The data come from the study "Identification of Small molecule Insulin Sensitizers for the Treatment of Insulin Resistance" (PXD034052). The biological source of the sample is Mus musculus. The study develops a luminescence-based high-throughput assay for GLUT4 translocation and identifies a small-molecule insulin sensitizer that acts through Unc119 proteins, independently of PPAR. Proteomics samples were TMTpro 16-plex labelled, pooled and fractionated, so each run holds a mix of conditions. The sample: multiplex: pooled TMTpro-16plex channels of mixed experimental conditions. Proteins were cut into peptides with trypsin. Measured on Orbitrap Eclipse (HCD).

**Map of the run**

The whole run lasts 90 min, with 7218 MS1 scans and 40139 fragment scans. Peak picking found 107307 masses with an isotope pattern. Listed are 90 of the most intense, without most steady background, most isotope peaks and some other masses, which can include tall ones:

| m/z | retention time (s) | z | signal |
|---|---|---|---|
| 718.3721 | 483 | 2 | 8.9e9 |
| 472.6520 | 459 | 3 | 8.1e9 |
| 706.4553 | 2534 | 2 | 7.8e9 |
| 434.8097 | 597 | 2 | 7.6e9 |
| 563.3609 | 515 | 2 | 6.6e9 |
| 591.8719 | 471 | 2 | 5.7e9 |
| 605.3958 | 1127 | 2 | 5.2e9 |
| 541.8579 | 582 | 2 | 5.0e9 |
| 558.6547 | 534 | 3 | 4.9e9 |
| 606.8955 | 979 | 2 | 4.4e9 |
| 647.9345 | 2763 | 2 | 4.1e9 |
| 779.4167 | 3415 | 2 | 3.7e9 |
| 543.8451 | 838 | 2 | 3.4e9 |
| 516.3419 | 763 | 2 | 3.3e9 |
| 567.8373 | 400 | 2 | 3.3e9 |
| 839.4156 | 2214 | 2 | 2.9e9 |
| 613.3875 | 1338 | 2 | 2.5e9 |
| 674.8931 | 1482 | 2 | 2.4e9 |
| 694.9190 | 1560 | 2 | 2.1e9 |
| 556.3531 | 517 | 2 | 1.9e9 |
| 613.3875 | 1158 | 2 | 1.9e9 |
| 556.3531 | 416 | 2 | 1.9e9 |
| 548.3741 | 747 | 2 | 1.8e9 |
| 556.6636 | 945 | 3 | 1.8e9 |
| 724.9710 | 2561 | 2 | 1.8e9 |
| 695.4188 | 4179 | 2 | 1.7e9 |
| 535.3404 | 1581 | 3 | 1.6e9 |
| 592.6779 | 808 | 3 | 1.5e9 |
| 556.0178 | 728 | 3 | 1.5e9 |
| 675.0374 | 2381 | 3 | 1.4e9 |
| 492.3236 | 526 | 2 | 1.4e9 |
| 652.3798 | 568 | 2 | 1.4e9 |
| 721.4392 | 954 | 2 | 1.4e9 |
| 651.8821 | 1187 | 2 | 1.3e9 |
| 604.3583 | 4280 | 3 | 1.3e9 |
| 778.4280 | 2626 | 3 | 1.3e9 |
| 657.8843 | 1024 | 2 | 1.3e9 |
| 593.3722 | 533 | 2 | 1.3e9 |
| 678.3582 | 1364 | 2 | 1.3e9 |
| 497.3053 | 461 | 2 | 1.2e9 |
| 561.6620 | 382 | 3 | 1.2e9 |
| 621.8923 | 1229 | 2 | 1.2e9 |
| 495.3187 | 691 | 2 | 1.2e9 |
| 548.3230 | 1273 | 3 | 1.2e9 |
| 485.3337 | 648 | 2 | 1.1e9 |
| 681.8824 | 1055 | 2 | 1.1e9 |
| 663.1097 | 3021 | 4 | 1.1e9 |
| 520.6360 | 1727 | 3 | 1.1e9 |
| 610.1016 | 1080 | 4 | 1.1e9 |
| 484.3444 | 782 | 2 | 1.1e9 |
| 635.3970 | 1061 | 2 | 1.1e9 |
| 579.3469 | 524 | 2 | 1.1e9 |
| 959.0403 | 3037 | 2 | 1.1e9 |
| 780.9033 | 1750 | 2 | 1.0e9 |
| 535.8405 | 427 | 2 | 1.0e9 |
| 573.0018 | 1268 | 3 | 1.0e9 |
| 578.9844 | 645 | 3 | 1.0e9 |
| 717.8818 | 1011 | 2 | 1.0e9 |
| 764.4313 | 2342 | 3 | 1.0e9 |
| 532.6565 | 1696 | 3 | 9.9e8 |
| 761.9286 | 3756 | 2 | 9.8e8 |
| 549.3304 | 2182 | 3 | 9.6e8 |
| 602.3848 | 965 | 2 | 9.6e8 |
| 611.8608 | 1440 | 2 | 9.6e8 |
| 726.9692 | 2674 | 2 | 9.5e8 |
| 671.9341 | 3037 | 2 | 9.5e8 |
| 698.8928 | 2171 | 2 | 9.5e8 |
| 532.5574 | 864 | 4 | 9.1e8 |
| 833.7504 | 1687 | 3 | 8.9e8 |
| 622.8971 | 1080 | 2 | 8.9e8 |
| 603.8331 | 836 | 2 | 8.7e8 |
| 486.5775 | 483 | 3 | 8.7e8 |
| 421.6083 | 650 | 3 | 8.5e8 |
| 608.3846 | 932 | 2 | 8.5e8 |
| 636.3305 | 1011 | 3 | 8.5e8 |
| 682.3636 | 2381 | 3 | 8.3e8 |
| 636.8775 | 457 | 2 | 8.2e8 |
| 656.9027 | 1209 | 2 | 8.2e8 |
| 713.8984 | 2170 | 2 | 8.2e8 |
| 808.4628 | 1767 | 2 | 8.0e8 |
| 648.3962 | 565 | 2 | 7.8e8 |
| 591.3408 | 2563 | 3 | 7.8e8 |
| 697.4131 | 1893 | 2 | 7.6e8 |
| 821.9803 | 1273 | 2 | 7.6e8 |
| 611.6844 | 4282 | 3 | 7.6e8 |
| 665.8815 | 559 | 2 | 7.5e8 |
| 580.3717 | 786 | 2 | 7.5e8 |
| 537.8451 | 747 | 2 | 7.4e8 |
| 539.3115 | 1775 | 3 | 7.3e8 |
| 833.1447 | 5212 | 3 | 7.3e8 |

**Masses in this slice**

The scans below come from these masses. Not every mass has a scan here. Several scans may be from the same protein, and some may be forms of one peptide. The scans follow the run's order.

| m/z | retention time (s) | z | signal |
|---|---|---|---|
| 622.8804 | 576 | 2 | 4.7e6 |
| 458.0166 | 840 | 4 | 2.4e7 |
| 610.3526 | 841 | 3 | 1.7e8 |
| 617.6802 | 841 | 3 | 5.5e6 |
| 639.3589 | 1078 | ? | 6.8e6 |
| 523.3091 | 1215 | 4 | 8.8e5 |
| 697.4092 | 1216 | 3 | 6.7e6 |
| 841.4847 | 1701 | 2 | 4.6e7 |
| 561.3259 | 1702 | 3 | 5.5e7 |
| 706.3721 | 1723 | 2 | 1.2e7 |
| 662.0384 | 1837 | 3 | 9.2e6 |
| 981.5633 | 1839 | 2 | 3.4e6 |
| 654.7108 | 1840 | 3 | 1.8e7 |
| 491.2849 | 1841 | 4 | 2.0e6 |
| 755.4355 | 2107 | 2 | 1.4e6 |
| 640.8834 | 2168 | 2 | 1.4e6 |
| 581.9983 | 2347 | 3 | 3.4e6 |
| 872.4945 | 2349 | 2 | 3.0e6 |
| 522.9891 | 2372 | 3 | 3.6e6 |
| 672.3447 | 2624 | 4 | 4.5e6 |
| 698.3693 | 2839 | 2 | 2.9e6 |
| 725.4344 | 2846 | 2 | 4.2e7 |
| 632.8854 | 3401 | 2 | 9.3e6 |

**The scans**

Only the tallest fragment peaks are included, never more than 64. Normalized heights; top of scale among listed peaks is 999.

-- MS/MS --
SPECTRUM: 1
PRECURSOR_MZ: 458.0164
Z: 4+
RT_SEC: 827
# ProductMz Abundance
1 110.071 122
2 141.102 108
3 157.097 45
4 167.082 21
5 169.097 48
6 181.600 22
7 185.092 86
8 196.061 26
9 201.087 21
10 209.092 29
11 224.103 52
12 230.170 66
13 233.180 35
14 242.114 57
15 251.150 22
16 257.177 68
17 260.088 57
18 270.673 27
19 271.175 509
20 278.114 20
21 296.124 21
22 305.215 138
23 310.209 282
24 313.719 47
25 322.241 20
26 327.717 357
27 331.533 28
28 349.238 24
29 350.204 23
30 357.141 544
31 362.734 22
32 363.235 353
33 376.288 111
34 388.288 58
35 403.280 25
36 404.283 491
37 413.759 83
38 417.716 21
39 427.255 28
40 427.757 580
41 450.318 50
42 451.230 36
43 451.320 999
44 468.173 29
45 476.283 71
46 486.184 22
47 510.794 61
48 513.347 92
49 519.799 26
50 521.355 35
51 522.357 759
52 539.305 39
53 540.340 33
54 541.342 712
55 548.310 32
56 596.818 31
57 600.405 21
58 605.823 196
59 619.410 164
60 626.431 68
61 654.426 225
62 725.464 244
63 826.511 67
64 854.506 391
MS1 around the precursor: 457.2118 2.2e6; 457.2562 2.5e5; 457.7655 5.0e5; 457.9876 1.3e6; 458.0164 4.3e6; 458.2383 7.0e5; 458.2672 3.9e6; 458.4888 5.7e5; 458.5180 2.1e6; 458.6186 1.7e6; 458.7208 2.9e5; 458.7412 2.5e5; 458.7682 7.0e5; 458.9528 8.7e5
Assignments: 110.071 = immonium H, 141.102 = internal-PA-CO, 157.097 = internal-PS-CO, 167.082 = internal-PS-H2O, 169.097 = internal-PA, 185.092 = internal-PS, 201.087 = internal-AE, 224.103 = internal-PSG-H2O, 242.114 = internal-PSG, 251.150 = internal-HL, 260.088 = internal-SGD, 271.175 = b2²⁺, 305.215 = cleaved tag, 310.209 = y3²⁺, 327.717 = b3²⁺, 357.141 = internal-PSGD, 363.235 = b4²⁺, 376.288 = a1, 404.283 = b1, 427.757 = b5²⁺, 451.230 = internal-HLAE, 451.320 = y1, 476.283 = b6²⁺, 510.794 = b7-H2O²⁺, 513.347 = a2, 519.799 = b7²⁺, 522.357 = y2, 539.305 = b8-H2O²⁺, 541.342 = b2, 548.310 = b8²⁺, 596.818 = b9-H2O²⁺, 605.823 = b9²⁺, 619.410 = y3, 626.431 = a3, 654.426 = b3, 725.464 = b4, 826.511 = a5, 854.506 = b5
Candidates, best first:
1. [+304.2071]-VHLAEPSGDPAK[+304.2071] (high, 99%)

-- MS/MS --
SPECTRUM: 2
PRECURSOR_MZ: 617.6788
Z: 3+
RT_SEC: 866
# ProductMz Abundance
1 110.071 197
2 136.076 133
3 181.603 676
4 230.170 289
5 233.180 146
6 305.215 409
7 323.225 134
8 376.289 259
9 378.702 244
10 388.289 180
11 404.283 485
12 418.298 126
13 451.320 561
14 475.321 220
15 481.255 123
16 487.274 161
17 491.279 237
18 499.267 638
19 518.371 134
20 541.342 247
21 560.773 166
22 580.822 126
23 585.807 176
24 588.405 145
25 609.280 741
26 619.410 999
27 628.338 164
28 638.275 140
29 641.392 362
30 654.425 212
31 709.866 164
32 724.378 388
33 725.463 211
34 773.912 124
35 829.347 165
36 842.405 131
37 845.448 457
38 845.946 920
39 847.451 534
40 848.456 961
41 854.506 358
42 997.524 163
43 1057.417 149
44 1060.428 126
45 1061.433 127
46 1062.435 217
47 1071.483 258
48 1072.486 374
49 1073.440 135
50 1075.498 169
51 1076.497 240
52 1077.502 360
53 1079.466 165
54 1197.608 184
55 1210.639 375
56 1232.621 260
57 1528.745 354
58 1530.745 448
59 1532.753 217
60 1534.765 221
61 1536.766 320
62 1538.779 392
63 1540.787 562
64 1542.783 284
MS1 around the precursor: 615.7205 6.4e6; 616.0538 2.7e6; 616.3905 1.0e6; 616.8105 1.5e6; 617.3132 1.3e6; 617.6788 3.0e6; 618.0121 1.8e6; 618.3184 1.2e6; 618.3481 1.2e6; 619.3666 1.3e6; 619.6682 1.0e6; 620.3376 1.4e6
Against scan 1, this peptide measures about 21.98 Da heavier. The peaks in common include scan 1's b1, b2, b3, b4, b5, y1 and y3.
Assignments: 110.071 = immonium H, 305.215 = cleaved tag, 376.289 = a1, 404.283 = b1, 451.320 = y1, 499.267 = y7²⁺, 541.342 = b2, 619.410 = y3, 654.425 = b3, 724.378 = y11²⁺, 725.463 = b4, 854.506 = b5, 997.524 = y7, 1197.608 = y9, 1232.621 = b9
Candidates, best first:
1. [+304.2071]-VHLAEPSGDPAK[+304.2071] and a sodium ion in place of a proton (+21.982 Da), position not fixed by the fragments (fairly high, 90%)

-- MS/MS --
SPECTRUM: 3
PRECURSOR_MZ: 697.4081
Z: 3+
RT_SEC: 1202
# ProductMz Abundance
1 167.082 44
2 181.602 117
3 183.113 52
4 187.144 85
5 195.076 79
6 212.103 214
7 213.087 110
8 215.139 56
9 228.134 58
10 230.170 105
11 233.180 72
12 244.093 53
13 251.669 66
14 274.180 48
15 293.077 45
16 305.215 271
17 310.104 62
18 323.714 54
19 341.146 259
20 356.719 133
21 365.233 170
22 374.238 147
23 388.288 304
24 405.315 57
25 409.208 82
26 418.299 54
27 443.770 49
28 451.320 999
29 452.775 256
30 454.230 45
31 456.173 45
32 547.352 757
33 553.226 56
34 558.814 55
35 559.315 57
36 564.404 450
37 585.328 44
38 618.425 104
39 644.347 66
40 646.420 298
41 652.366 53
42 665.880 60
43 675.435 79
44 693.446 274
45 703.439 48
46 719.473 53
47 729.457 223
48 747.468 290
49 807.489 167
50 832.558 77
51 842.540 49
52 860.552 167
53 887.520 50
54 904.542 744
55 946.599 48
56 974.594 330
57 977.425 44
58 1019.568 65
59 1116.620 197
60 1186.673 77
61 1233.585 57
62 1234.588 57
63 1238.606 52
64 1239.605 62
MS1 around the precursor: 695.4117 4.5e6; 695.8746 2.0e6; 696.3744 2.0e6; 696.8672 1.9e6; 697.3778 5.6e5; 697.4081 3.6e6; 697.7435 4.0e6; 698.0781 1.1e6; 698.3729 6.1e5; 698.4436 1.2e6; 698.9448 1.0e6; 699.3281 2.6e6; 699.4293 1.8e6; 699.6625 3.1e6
Assignments: 187.144 = internal-TL-CO, 212.103 = internal-NP, 213.087 = internal-PD, 215.139 = internal-TL, 228.134 = internal-LN, 244.093 = internal-NE, 274.180 = b2²⁺, 305.215 = cleaved tag, 323.714 = b3²⁺, 341.146 = internal-PNE, 365.233 = b4-H2O²⁺, 374.238 = b4²⁺, 405.315 = a1, 443.770 = y5-H2O²⁺, 451.320 = y1, 452.775 = y5²⁺, 454.230 = internal-PNEI, 456.173 = internal-DPNE, 547.352 = b2, 553.226 = internal-PDPNE, 558.814 = y7²⁺, 559.315 = y7²⁺+i, 564.404 = y2, 585.328 = b8-NH3²⁺, 618.425 = a3, 646.420 = b3, 675.435 = y3-H2O, 693.446 = y3, 719.473 = a4, 729.457 = b4-H2O, 747.468 = b4, 807.489 = y4, 832.558 = a5, 842.540 = b5-H2O, 860.552 = b5, 887.520 = y5-NH3, 904.542 = y5, 946.599 = a6, 974.594 = b6, 1019.568 = y6, 1116.620 = y7, 1186.673 = b8
Candidates, best first:
1. K[+304.2071]NVTLNPDPNEIK[+304.2071] (fairly high, 95%)

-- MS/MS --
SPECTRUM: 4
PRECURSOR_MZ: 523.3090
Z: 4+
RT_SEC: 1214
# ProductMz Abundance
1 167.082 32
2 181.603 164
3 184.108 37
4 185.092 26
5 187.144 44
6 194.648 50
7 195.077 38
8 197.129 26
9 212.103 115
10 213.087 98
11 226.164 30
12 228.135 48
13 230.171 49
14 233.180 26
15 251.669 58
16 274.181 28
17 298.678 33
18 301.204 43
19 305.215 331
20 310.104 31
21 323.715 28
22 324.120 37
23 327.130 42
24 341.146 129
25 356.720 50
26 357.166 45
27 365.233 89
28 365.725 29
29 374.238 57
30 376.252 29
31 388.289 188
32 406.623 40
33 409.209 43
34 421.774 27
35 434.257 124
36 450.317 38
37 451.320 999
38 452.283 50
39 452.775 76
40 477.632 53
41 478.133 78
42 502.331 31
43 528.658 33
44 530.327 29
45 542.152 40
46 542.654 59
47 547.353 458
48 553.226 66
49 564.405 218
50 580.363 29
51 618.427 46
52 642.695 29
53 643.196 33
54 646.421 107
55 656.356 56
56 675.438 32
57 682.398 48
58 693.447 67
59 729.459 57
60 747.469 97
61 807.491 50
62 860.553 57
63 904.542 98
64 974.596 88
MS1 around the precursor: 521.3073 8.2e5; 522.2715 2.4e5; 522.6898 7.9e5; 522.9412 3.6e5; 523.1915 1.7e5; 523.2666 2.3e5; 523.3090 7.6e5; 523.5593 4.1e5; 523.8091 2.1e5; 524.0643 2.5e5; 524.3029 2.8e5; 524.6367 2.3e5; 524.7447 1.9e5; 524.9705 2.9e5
The same neutral mass as scan 3, at another charge and at about the same time. Recurring here: scan 3's b5, b6, y1, y2, y3, y4, y5 and y5²⁺.
Assignments: 184.108 = internal-NP-CO, 185.092 = internal-PD-CO, 212.103 = internal-NP, 213.087 = internal-PD, 226.164 = y1²⁺, 228.135 = internal-LN, 274.181 = b2²⁺, 305.215 = cleaved tag, 323.715 = b3²⁺, 327.130 = internal-NPD, 341.146 = internal-PNE, 365.233 = b4-H2O²⁺, 365.725 = b4-NH3²⁺, 374.238 = b4²⁺, 421.774 = b5-H2O²⁺, 451.320 = y1, 452.775 = y5²⁺, 530.327 = b2-NH3, 547.353 = b2, 553.226 = internal-PDPNE, 564.405 = y2, 618.427 = a3, 646.421 = b3, 675.438 = y3-H2O, 693.447 = y3, 729.459 = b4-H2O, 747.469 = b4, 807.491 = y4, 860.553 = b5, 904.542 = y5, 974.596 = b6
Candidates, best first:
1. K[+304.2071]NVTLNPDPNEIK[+304.2071] (high, 98%)

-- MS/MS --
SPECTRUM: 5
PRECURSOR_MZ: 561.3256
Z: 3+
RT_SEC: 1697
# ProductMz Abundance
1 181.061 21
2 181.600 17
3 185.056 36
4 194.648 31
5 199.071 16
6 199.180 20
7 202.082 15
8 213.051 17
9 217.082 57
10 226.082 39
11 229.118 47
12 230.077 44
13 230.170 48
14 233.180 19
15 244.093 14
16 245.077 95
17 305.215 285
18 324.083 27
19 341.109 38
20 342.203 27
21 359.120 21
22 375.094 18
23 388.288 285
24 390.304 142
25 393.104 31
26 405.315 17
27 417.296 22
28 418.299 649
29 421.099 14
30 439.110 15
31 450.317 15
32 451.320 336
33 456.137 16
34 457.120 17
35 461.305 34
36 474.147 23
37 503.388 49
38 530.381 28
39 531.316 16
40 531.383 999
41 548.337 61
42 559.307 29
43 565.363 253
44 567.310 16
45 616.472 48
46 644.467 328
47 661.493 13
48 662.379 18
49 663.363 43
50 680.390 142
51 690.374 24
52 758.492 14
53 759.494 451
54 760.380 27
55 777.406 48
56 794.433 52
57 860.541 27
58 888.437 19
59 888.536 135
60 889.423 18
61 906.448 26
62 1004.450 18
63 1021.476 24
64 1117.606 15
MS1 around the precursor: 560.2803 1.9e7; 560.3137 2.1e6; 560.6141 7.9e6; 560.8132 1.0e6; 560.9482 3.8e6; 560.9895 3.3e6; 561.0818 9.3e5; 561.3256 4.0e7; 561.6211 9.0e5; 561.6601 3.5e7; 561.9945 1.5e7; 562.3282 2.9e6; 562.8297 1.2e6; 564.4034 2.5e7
Assignments: 202.082 = internal-ND-CO, 217.082 = internal-DE-CO, 226.082 = internal-EN-H2O, 229.118 = internal-ID, 230.077 = internal-ND, 244.093 = internal-EN, 245.077 = internal-DE, 305.215 = cleaved tag, 341.109 = internal-DEN-H2O, 342.203 = internal-LID, 359.120 = internal-DEN, 390.304 = a1, 418.299 = b1, 451.320 = y1, 474.147 = internal-DEND, 503.388 = a2, 531.383 = b2, 548.337 = y2-NH3, 565.363 = y2, 616.472 = a3, 644.467 = b3, 662.379 = y3-H2O, 663.363 = y3-NH3, 680.390 = y3, 759.494 = b4, 777.406 = y4-NH3, 794.433 = y4, 860.541 = a5, 888.536 = b5, 906.448 = y5-NH3, 1021.476 = y6-NH3, 1117.606 = b7
Candidates, best first:
1. [+304.2071]-ILIDENDNK[+304.2071] (high, 99%)

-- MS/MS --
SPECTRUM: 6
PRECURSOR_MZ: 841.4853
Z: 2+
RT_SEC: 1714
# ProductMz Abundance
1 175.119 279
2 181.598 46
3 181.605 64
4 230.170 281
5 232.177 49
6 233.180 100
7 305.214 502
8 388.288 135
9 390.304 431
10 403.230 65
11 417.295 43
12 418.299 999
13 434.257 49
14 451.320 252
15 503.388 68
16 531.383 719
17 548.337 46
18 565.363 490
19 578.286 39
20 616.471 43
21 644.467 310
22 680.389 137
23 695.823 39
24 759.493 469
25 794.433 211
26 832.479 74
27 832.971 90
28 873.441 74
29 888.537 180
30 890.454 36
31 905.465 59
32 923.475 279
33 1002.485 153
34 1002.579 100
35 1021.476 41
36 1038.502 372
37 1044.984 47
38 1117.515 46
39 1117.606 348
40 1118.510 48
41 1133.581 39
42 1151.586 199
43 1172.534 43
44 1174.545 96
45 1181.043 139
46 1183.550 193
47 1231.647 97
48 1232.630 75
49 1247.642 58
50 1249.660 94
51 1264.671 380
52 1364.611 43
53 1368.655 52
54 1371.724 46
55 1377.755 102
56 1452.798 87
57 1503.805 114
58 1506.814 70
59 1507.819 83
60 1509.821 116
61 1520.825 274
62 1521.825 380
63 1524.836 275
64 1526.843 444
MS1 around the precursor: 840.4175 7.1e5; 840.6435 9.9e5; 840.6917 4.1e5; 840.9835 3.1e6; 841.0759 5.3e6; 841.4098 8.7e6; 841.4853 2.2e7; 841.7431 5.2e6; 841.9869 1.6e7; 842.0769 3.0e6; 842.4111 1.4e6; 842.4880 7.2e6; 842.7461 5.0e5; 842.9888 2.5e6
Same neutral mass as scan 5, at another charge and at about the same time. Shared peaks include that scan's b3, b4, b5, b7, y1, y2, y3 and y4.
Assignments: 305.214 = cleaved tag, 390.304 = a1, 418.299 = b1, 451.320 = y1, 503.388 = a2, 531.383 = b2, 548.337 = y2-NH3, 565.363 = y2, 616.471 = a3, 644.467 = b3, 680.389 = y3, 759.493 = b4, 794.433 = y4, 832.479 = parent-H2O²⁺, 832.971 = parent-NH3²⁺, 888.537 = b5, 905.465 = y5-H2O, 923.475 = y5, 1002.579 = b6, 1021.476 = y6-NH3, 1038.502 = y6, 1117.606 = b7, 1133.581 = y7-H2O, 1151.586 = y7, 1231.647 = b8, 1247.642 = y8-NH3, 1264.671 = y8
Candidates, best first:
1. [+304.2071]-ILIDENDNK[+304.2071] (high, 99%)

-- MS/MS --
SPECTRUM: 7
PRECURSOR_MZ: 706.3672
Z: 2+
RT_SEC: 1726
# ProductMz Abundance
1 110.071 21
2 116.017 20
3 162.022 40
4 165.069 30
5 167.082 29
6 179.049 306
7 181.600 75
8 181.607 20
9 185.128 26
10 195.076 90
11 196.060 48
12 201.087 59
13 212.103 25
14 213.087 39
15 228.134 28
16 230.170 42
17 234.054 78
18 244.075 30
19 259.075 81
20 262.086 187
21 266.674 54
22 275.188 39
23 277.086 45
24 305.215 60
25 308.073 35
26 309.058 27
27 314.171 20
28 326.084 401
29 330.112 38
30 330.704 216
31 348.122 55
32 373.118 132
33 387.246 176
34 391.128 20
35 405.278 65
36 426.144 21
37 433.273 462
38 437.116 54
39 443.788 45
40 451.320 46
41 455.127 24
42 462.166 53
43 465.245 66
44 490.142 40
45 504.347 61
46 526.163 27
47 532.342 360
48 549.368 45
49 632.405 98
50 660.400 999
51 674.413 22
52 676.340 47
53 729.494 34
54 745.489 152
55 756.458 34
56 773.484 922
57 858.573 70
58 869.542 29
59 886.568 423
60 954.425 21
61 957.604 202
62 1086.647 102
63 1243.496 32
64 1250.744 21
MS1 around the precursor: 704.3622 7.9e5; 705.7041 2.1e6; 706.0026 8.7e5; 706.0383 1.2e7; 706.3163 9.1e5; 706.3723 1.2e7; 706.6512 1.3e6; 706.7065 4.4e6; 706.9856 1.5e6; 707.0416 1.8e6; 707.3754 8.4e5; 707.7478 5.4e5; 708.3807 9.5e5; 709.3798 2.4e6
Assignments: 179.049 = y1, 185.128 = internal-LA, 201.087 = internal-AE, 228.134 = internal-VQ, 259.075 = internal-EM[+15.9949]-H2O, 262.086 = y2-CH4SO, 277.086 = internal-EM[+15.9949], 305.215 = cleaved tag, 308.073 = y2-H2O, 314.171 = internal-LAE, 326.084 = y2, 330.112 = internal-AEM[+15.9949]-H2O, 348.122 = internal-AEM[+15.9949], 391.128 = y3-CH4SO, 405.278 = a1, 433.273 = b1, 437.116 = y3-H2O, 455.127 = y3, 462.166 = y4-CH4SO, 504.347 = a2, 526.163 = y4, 532.342 = b2, 632.405 = a3, 660.400 = b3, 745.489 = a4, 756.458 = b4-NH3, 773.484 = b4, 858.573 = a5, 869.542 = b5-NH3, 886.568 = b5, 957.604 = b6, 1086.647 = b7
Candidates, best first:
1. [+304.2071]-QVQLLAEM[+15.9949]C[+57.0215] (high, 99%)

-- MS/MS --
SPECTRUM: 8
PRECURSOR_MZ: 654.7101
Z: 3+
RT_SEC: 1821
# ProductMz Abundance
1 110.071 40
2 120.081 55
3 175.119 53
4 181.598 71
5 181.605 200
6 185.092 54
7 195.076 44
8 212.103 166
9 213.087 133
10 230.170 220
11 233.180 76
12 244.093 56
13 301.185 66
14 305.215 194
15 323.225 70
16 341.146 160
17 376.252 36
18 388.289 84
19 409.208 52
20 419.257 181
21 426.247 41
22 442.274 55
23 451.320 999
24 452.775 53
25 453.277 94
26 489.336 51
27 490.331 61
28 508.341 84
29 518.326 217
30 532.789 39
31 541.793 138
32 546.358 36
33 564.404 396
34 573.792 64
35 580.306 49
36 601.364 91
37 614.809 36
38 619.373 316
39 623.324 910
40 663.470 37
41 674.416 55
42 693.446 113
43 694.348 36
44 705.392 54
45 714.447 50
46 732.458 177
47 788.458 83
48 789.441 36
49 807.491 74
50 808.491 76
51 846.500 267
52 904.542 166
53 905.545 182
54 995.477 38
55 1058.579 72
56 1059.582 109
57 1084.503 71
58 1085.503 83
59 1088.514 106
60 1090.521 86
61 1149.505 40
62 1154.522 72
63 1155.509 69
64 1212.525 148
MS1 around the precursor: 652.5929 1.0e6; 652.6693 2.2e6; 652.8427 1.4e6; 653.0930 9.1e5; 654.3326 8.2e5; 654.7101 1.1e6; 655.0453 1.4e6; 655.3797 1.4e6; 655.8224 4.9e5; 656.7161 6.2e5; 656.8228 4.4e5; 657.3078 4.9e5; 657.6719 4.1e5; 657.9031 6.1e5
Against scan 3, this peptide measures about 128.09 Da lighter. Recurring here: that scan's y1, y2, y3, y4, y5 and y5²⁺. Moved by the same mass: that scan's b2 to 419.257 (b1 here), b3 to 518.326 (b2 here), b4 to 619.373 (b3 here), b5 to 732.458 (b4 here), b6 to 846.500 (b5 here).
Assignments: 185.092 = internal-PD-CO, 212.103 = internal-NP, 213.087 = internal-PD, 244.093 = internal-NE, 305.215 = cleaved tag, 341.146 = internal-PNE, 419.257 = b1, 451.320 = y1, 452.775 = y5²⁺, 490.331 = a2, 518.326 = b2, 564.404 = y2, 601.364 = b3-H2O, 619.373 = b3, 693.446 = y3, 714.447 = b4-H2O, 732.458 = b4, 807.491 = y4, 808.491 = y4+i, 846.500 = b5, 904.542 = y5, 905.545 = y5+i, 1058.579 = b7
Candidates, best first:
1. [+304.2071]-NVTLNPDPNEIK[+304.2071] (high, 99%)

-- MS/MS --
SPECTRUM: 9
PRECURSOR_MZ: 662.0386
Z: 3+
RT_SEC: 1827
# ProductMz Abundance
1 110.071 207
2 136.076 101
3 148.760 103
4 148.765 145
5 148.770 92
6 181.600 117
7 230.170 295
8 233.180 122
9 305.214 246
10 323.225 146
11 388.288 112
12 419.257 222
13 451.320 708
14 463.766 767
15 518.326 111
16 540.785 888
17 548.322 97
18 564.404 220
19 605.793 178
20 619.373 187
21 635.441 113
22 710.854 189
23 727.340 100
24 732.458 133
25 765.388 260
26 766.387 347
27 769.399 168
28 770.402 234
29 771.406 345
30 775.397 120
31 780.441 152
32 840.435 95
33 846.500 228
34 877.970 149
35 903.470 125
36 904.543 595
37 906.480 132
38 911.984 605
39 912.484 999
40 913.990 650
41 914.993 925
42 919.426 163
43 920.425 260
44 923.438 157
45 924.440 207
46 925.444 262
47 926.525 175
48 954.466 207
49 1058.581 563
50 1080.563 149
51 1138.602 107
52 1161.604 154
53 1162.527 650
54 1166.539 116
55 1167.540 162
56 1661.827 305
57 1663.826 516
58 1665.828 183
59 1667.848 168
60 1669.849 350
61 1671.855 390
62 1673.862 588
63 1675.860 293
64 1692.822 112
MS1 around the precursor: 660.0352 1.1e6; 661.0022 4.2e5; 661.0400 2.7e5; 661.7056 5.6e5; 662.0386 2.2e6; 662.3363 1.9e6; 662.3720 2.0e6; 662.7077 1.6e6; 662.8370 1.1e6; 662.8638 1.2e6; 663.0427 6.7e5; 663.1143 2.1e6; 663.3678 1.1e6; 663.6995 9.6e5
Against scan 8, the neutral mass is about 21.99 Da heavier. The peaks in common include scan 8's b1, b2, b3, b4, b5, y1, y2 and y5. Moved by the same mass: scan 8's b7 to 1080.563.
Assignments: 305.214 = cleaved tag, 419.257 = b1, 451.320 = y1, 518.326 = b2, 564.404 = y2, 619.373 = b3, 732.458 = b4, 846.500 = b5, 904.543 = y5, 926.525 = b6-NH3, 1080.563 = b7, 1138.602 = y7
Candidates, best first:
1. [+304.2071]-NVTLNPDPNEIK[+304.2071] and a sodium ion in place of a proton (+21.982 Da), position not fixed by the fragments (fairly high, 90%)

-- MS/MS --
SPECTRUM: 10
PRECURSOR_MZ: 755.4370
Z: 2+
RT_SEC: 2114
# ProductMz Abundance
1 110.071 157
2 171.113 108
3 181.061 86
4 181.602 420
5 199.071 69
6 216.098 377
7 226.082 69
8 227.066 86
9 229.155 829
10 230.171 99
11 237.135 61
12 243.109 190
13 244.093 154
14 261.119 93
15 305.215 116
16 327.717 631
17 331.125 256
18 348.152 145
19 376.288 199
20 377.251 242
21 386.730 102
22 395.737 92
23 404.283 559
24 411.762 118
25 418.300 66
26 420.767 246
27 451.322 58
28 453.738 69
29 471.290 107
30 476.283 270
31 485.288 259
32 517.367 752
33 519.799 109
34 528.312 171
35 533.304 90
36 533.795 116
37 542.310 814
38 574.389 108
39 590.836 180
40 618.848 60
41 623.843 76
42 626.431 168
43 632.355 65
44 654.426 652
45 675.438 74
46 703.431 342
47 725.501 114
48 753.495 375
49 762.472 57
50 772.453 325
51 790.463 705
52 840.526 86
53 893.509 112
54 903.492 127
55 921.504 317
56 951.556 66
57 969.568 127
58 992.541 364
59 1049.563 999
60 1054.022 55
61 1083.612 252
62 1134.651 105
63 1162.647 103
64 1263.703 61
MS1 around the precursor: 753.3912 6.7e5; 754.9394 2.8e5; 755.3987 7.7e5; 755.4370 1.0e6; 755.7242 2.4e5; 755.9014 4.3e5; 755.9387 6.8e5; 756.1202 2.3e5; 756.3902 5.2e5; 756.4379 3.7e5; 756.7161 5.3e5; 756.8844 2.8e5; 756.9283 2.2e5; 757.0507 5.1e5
Assignments: 110.071 = immonium H, 216.098 = internal-EN-CO, 226.082 = internal-EN-H2O, 229.155 = y2, 237.135 = internal-HV, 244.093 = internal-EN, 305.215 = cleaved tag, 331.125 = internal-SEN, 376.288 = a1, 404.283 = b1, 411.762 = b5-H2O²⁺, 420.767 = b5²⁺, 476.283 = b6-H2O²⁺, 485.288 = b6²⁺, 517.367 = b2, 533.304 = b7-H2O²⁺, 533.795 = b7-NH3²⁺, 542.310 = b7²⁺, 590.836 = b8²⁺, 626.431 = a3, 632.355 = b9-H2O²⁺, 654.426 = b3, 725.501 = a4, 753.495 = b4, 840.526 = b5, 951.556 = b6-H2O, 969.568 = b6, 1083.612 = b7, 1162.647 = b8-H2O, 1263.703 = b9-H2O
Candidates, best first:
1. [+304.2071]-VLHVSENPTPL (high, 99%)

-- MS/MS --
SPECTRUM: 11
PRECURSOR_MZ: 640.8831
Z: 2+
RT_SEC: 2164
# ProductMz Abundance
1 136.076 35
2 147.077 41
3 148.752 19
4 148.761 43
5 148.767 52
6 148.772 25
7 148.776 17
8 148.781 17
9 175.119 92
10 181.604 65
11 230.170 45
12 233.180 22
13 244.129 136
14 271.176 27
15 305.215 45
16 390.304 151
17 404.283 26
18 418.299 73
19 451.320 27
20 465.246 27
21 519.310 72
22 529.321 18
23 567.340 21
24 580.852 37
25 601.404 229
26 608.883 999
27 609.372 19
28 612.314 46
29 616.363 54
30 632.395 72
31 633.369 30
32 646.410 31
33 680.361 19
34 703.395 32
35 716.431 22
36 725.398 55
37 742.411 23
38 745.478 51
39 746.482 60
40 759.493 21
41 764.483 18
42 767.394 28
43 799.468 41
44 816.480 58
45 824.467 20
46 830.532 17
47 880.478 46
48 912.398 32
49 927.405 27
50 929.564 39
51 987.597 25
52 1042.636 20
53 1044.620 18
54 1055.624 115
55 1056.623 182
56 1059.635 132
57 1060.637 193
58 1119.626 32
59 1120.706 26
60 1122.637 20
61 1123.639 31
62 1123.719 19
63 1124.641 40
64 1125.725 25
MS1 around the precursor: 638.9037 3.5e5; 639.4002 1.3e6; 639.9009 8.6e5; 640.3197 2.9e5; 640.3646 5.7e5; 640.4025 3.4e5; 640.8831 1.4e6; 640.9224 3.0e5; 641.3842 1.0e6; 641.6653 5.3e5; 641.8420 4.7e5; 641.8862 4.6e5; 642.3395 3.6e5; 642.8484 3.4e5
Assignments: 175.119 = y1, 271.176 = y2-NH3, 305.215 = cleaved tag, 390.304 = a1, 418.299 = b1, 601.404 = y5, 608.883 = parent-CH4SO²⁺, 616.363 = b3-CH4SO, 680.361 = b3, 703.395 = b4-CH4SO, 716.431 = y6, 767.394 = b4, 799.468 = y7-CH4SO, 816.480 = b5-CH4SO, 880.478 = b5, 929.564 = b6-CH4SO
Candidates, best first:
1. [+304.2071]-IM[+15.9949]DSLILR (high, 99%)

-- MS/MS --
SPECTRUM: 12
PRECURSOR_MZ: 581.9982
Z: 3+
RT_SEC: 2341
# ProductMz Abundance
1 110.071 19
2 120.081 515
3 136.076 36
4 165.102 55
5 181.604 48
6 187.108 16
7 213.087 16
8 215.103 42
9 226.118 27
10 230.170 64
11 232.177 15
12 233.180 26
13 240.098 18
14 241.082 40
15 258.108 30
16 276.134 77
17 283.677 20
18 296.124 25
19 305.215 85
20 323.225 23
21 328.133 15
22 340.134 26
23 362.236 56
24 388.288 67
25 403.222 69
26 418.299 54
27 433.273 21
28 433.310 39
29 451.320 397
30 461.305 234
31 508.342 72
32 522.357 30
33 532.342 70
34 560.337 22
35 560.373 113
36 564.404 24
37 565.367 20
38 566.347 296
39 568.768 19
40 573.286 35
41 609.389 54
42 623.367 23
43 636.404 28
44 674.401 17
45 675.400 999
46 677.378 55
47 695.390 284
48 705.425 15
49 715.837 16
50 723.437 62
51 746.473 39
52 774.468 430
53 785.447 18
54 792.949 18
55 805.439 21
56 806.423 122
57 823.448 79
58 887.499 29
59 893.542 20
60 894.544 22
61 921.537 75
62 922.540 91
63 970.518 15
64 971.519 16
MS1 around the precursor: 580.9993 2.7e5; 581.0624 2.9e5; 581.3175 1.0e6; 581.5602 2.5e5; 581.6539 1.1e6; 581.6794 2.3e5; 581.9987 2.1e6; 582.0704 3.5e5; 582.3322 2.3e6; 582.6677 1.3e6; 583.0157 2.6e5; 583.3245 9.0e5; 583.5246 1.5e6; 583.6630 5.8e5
Assignments: 120.081 = immonium F, 187.108 = internal-VD-CO, 215.103 = internal-VD, 240.098 = internal-QE-H2O, 258.108 = internal-QE, 276.134 = internal-FQ, 283.677 = y2²⁺, 305.215 = cleaved tag, 362.236 = b1, 403.222 = y4-H2O²⁺, 433.310 = a2, 451.320 = y1, 461.305 = b2, 560.373 = b3, 566.347 = y2, 675.400 = b4, 677.378 = y3-H2O, 695.390 = y3, 746.473 = a5, 774.468 = b5, 805.439 = y4-H2O, 806.423 = y4-NH3, 823.448 = y4, 893.542 = a6, 894.544 = a6+i, 921.537 = b6, 970.518 = y5, 971.519 = y5+i
Candidates, best first:
1. [+304.2071]-GVVDVFQEDK[+304.2071] (high, 99%)

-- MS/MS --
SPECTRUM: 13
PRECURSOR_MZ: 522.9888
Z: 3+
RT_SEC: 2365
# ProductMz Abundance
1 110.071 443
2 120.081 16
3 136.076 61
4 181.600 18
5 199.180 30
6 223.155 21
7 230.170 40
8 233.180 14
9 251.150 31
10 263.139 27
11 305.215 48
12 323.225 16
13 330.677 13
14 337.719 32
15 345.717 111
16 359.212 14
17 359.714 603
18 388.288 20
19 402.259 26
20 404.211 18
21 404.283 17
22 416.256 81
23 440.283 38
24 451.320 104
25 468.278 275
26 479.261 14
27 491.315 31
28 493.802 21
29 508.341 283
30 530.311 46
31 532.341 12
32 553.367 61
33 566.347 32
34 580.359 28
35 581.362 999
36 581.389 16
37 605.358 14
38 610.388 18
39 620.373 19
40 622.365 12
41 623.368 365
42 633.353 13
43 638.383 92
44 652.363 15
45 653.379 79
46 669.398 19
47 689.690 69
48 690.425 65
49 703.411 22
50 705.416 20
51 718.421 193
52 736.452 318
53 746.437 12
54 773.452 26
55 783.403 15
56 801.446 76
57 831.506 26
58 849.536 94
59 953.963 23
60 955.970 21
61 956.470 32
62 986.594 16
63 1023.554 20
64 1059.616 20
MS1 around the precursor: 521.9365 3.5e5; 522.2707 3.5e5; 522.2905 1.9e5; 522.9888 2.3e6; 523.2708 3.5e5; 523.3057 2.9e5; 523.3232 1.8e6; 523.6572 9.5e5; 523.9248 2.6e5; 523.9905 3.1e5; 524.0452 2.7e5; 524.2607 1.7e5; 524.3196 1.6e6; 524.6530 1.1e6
Assignments: 110.071 = immonium H, 136.076 = immonium Y, 223.155 = internal-LH-CO, 251.150 = internal-LH, 305.215 = cleaved tag, 359.714 = b3²⁺, 416.256 = b4²⁺, 440.283 = a1, 451.320 = y1, 468.278 = b1, 479.261 = internal-HLLD, 491.315 = y2-NH3, 493.802 = y6²⁺, 508.341 = y2, 530.311 = b6²⁺, 553.367 = a2, 581.362 = b2, 605.358 = y3-H2O, 623.368 = y3, 690.425 = a3, 718.421 = b3, 736.452 = y4, 831.506 = b4, 849.536 = y5, 986.594 = y6, 1059.616 = b6
Candidates, best first:
1. [+304.2071]-YLHLLDGK[+304.2071] (high, 99%)

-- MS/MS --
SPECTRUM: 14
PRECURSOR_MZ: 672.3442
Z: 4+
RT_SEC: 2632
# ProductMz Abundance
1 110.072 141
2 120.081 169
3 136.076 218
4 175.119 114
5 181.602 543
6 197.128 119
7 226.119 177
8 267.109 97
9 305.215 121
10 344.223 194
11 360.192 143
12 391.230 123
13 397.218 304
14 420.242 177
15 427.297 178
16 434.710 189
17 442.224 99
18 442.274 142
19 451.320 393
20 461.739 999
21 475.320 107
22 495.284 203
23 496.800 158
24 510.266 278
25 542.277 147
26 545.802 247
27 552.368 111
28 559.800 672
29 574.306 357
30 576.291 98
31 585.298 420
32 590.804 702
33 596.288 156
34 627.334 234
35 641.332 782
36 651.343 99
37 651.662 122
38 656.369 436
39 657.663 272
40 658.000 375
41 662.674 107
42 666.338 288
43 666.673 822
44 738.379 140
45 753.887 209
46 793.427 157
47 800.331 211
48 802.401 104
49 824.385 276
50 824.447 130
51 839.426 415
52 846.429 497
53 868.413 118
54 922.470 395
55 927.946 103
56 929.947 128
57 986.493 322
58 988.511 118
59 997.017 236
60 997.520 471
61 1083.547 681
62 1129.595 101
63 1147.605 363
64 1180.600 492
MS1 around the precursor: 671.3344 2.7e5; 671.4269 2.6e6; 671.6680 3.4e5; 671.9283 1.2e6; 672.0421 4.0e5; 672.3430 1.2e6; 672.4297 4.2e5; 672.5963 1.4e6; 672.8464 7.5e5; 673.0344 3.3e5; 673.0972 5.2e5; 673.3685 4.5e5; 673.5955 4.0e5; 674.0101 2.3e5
Assignments: 110.072 = immonium H, 120.081 = immonium F, 136.076 = immonium Y, 175.119 = y1, 197.128 = internal-PV, 226.119 = internal-PQ, 267.109 = internal-HE, 305.215 = cleaved tag, 360.192 = internal-PVY, 397.218 = b4²⁺, 420.242 = b1, 461.739 = b5²⁺, 510.266 = b6²⁺, 542.277 = y9²⁺, 559.800 = b7²⁺, 590.804 = y10²⁺, 641.332 = b8²⁺, 656.369 = b3, 738.379 = y6, 753.887 = b10²⁺, 793.427 = b4, 839.426 = y7, 922.470 = b5, 986.493 = y8, 1083.547 = y9, 1180.600 = y10
Candidates, best first:
1. [+304.2071]-DVHHEPVYPQPPFTFSELSR (high, 99%)

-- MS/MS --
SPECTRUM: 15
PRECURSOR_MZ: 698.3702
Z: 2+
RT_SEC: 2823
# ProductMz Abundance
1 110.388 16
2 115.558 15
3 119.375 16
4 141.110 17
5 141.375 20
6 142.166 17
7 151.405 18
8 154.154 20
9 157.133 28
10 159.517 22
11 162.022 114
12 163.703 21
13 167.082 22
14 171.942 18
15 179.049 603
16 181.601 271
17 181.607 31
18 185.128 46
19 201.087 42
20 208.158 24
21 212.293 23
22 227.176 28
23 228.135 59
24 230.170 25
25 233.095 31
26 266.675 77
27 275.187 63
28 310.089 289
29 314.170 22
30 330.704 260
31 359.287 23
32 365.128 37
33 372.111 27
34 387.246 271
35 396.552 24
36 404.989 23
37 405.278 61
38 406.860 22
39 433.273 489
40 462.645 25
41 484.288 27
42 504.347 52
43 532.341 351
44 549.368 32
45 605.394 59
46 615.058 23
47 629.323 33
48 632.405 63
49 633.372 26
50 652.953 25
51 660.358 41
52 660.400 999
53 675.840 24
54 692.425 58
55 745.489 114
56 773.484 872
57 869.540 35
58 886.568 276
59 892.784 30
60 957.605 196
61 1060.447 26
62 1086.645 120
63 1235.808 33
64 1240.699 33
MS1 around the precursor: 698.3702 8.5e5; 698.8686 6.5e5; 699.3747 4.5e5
Against scan 7, the neutral mass is about 15.99 Da lighter. Recurring here: scan 7's b1, b2, b3, b4, b5, b6, b7 and y1. Moved by the same mass: scan 7's y2 to 310.089.
Assignments: 157.133 = internal-LA-CO, 179.049 = y1, 185.128 = internal-LA, 201.087 = internal-AE, 227.176 = internal-LL, 228.135 = internal-VQ, 310.089 = y2, 314.170 = internal-LAE, 405.278 = a1, 433.273 = b1, 504.347 = a2, 532.341 = b2, 632.405 = a3, 660.400 = b3, 745.489 = a4, 773.484 = b4, 869.540 = b5-NH3, 886.568 = b5, 957.605 = b6, 1086.645 = b7
Candidates, best first:
1. [+304.2071]-QVQLLAEMC[+57.0215] (high, 99%)

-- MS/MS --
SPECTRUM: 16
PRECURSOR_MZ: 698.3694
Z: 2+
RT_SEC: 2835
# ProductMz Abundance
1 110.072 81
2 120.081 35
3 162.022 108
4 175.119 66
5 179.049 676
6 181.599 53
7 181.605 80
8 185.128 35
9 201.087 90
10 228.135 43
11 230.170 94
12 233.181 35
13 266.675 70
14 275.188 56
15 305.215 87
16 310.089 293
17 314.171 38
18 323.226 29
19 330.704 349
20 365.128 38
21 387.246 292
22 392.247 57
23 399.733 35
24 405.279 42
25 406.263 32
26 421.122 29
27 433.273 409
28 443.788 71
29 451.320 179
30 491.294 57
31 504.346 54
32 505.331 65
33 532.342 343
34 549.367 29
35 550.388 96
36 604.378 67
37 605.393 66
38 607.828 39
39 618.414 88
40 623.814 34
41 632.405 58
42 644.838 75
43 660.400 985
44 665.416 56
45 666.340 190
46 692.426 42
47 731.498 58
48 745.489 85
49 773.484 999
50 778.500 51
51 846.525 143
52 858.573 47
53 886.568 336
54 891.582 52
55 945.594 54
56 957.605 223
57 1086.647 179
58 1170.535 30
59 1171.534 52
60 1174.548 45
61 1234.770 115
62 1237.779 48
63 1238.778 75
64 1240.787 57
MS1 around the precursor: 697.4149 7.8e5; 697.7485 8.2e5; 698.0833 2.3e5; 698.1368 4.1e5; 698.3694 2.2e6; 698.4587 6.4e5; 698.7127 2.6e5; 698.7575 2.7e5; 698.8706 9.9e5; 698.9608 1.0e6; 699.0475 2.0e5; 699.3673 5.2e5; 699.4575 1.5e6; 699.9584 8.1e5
Same precursor as scan 15 and at about the same time. Shared peaks include scan 15's b2, b3, b4, b5, b6, b7, y1 and y2.
Assignments: 179.049 = y1, 185.128 = internal-LA, 201.087 = internal-AE, 228.135 = internal-VQ, 305.215 = cleaved tag, 310.089 = y2, 314.171 = internal-LAE, 405.279 = a1, 421.122 = y3-H2O, 433.273 = b1, 504.346 = a2, 532.342 = b2, 632.405 = a3, 660.400 = b3, 745.489 = a4, 773.484 = b4, 858.573 = a5, 886.568 = b5, 957.605 = b6, 1086.647 = b7
Candidates, best first:
1. [+304.2071]-QVQLLAEMC[+57.0215] (high, 99%)

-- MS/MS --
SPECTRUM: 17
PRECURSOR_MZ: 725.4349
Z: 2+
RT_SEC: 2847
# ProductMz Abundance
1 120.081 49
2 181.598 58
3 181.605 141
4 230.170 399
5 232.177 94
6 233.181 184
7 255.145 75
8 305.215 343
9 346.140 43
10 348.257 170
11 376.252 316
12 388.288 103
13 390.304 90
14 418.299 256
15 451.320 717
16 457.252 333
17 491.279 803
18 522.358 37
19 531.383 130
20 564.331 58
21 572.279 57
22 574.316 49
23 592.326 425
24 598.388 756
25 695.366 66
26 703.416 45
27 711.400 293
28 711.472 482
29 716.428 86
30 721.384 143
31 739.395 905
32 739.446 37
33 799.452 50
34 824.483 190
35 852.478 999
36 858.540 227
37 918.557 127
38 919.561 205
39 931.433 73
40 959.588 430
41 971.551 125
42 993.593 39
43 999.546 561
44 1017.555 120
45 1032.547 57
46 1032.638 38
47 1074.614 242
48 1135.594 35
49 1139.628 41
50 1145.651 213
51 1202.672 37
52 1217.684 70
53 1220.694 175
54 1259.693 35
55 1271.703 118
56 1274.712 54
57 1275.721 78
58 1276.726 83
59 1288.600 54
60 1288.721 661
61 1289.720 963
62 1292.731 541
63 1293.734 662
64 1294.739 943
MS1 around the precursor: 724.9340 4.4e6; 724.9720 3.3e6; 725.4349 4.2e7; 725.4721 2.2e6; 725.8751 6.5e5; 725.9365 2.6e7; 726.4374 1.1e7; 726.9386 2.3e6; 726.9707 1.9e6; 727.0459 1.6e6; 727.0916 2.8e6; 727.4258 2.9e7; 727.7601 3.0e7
Assignments: 120.081 = immonium F, 305.215 = cleaved tag, 348.257 = a1, 376.252 = b1, 451.320 = y1, 491.279 = b2, 564.331 = a3, 574.316 = b3-H2O, 592.326 = b3, 598.388 = y2, 711.400 = a4, 711.472 = y3, 716.428 = parent-H2O²⁺, 721.384 = b4-H2O, 739.395 = b4, 824.483 = a5, 852.478 = b5, 858.540 = y4, 959.588 = y5, 971.551 = a6, 999.546 = b6, 1074.614 = y6
Candidates, best first:
1. [+304.2071]-ADTFLFK[+304.2071] (high, 99%)

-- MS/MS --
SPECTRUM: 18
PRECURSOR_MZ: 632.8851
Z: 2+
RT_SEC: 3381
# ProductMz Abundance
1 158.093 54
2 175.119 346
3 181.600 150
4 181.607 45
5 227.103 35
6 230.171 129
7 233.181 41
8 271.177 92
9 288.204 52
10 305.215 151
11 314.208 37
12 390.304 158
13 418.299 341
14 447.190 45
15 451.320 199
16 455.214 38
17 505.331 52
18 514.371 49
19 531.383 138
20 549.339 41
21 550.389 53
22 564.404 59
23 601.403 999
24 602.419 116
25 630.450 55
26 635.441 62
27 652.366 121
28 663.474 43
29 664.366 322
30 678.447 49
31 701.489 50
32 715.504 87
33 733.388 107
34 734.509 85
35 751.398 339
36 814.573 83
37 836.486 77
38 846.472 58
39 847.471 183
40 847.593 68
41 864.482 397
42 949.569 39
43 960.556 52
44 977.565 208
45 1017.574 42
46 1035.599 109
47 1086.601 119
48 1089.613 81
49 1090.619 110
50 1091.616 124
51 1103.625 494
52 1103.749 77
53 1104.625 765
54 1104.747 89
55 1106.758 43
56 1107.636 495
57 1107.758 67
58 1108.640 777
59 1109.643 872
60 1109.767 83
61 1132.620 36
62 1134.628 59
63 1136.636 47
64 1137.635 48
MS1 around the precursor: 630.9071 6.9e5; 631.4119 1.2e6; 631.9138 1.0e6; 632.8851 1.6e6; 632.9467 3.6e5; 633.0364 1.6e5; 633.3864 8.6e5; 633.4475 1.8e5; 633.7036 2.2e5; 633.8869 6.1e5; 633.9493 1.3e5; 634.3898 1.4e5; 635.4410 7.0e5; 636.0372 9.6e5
Relative to scan 11, the neutral mass is about 16.00 Da lighter. Shared peaks include that scan's b1, y1 and y5. Moved by the same mass: scan 11's b3 to 664.366, b4 to 751.398, b5 to 864.482.
Assignments: 158.093 = y1-NH3, 175.119 = y1, 271.177 = y2-NH3, 288.204 = y2, 305.215 = cleaved tag, 314.208 = internal-SLI, 390.304 = a1, 418.299 = b1, 447.190 = internal-MDSL, 514.371 = y4, 549.339 = b2, 601.403 = y5, 664.366 = b3, 733.388 = b4-H2O, 751.398 = b4, 836.486 = a5, 846.472 = b5-H2O, 847.471 = y7, 864.482 = b5, 949.569 = a6, 977.565 = b6
Candidates, best first:
1. [+304.2071]-IMDSLILR (high, 99%)

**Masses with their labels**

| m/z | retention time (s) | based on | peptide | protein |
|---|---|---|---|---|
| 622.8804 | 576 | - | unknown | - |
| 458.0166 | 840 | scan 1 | [+304.2071]-VHLAEPSGDPAK[+304.2071] | Phpt1 |
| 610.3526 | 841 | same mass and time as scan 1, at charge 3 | [+304.2071]-VHLAEPSGDPAK[+304.2071] | Phpt1 |
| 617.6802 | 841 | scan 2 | [+304.2071]-VHLAEPSGDPAK[+304.2071] plus a sodium ion in place of a proton (+21.982 Da), site not determined | Phpt1 |
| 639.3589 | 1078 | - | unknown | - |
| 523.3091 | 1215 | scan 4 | K[+304.2071]NVTLNPDPNEIK[+304.2071] | Idi1 |
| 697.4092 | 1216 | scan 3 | K[+304.2071]NVTLNPDPNEIK[+304.2071] | Idi1 |
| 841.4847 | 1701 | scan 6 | [+304.2071]-ILIDENDNK[+304.2071] | Idi1 |
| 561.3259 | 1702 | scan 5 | [+304.2071]-ILIDENDNK[+304.2071] | Idi1 |
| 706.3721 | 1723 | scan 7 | [+304.2071]-QVQLLAEM[+15.9949]C[+57.0215] | Idi1 |
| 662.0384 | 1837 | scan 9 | [+304.2071]-NVTLNPDPNEIK[+304.2071] with a sodium ion in place of a proton (+21.982 Da) (unlocalised) | Idi1 |
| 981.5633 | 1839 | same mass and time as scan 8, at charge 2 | [+304.2071]-NVTLNPDPNEIK[+304.2071] | Idi1 |
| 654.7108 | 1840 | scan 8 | [+304.2071]-NVTLNPDPNEIK[+304.2071] | Idi1 |
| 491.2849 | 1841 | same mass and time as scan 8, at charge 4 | [+304.2071]-NVTLNPDPNEIK[+304.2071] | Idi1 |
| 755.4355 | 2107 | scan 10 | [+304.2071]-VLHVSENPTPL | Lrrc47 |
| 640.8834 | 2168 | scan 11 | [+304.2071]-IM[+15.9949]DSLILR | Lrrc47 |
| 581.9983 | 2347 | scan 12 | [+304.2071]-GVVDVFQEDK[+304.2071] | Serpinb9 |
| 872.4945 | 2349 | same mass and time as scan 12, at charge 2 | [+304.2071]-GVVDVFQEDK[+304.2071] | Serpinb9 |
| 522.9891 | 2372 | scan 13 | [+304.2071]-YLHLLDGK[+304.2071] | Lrrc47 |
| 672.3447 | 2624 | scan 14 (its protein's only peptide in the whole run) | [+304.2071]-DVHHEPVYPQPPFTFSELSR | Pola2 (rests on one peptide) |
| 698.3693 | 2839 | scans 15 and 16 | [+304.2071]-QVQLLAEMC[+57.0215] | Idi1 |
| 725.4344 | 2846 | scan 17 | [+304.2071]-ADTFLFK[+304.2071] | Idi1 |
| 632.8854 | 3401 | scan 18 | [+304.2071]-IMDSLILR | Lrrc47 |

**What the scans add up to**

- Scans 3, 4, 5, 6, 7, 8, 9, 15, 16 and 17: 5 peptides of Isopentenyl-diphosphate Delta-isomerase 1 (Idi1, P58044). These scans cover residues 13-30, 157-169 and 201-207 of its 227 residues.
- Scans 10, 11, 13 and 18: 3 peptides of Leucine-rich repeat-containing protein 47 (Lrrc47, Q505F5). These scans cover residues 310-320, 437-444 and 494-501 of its 581 residues.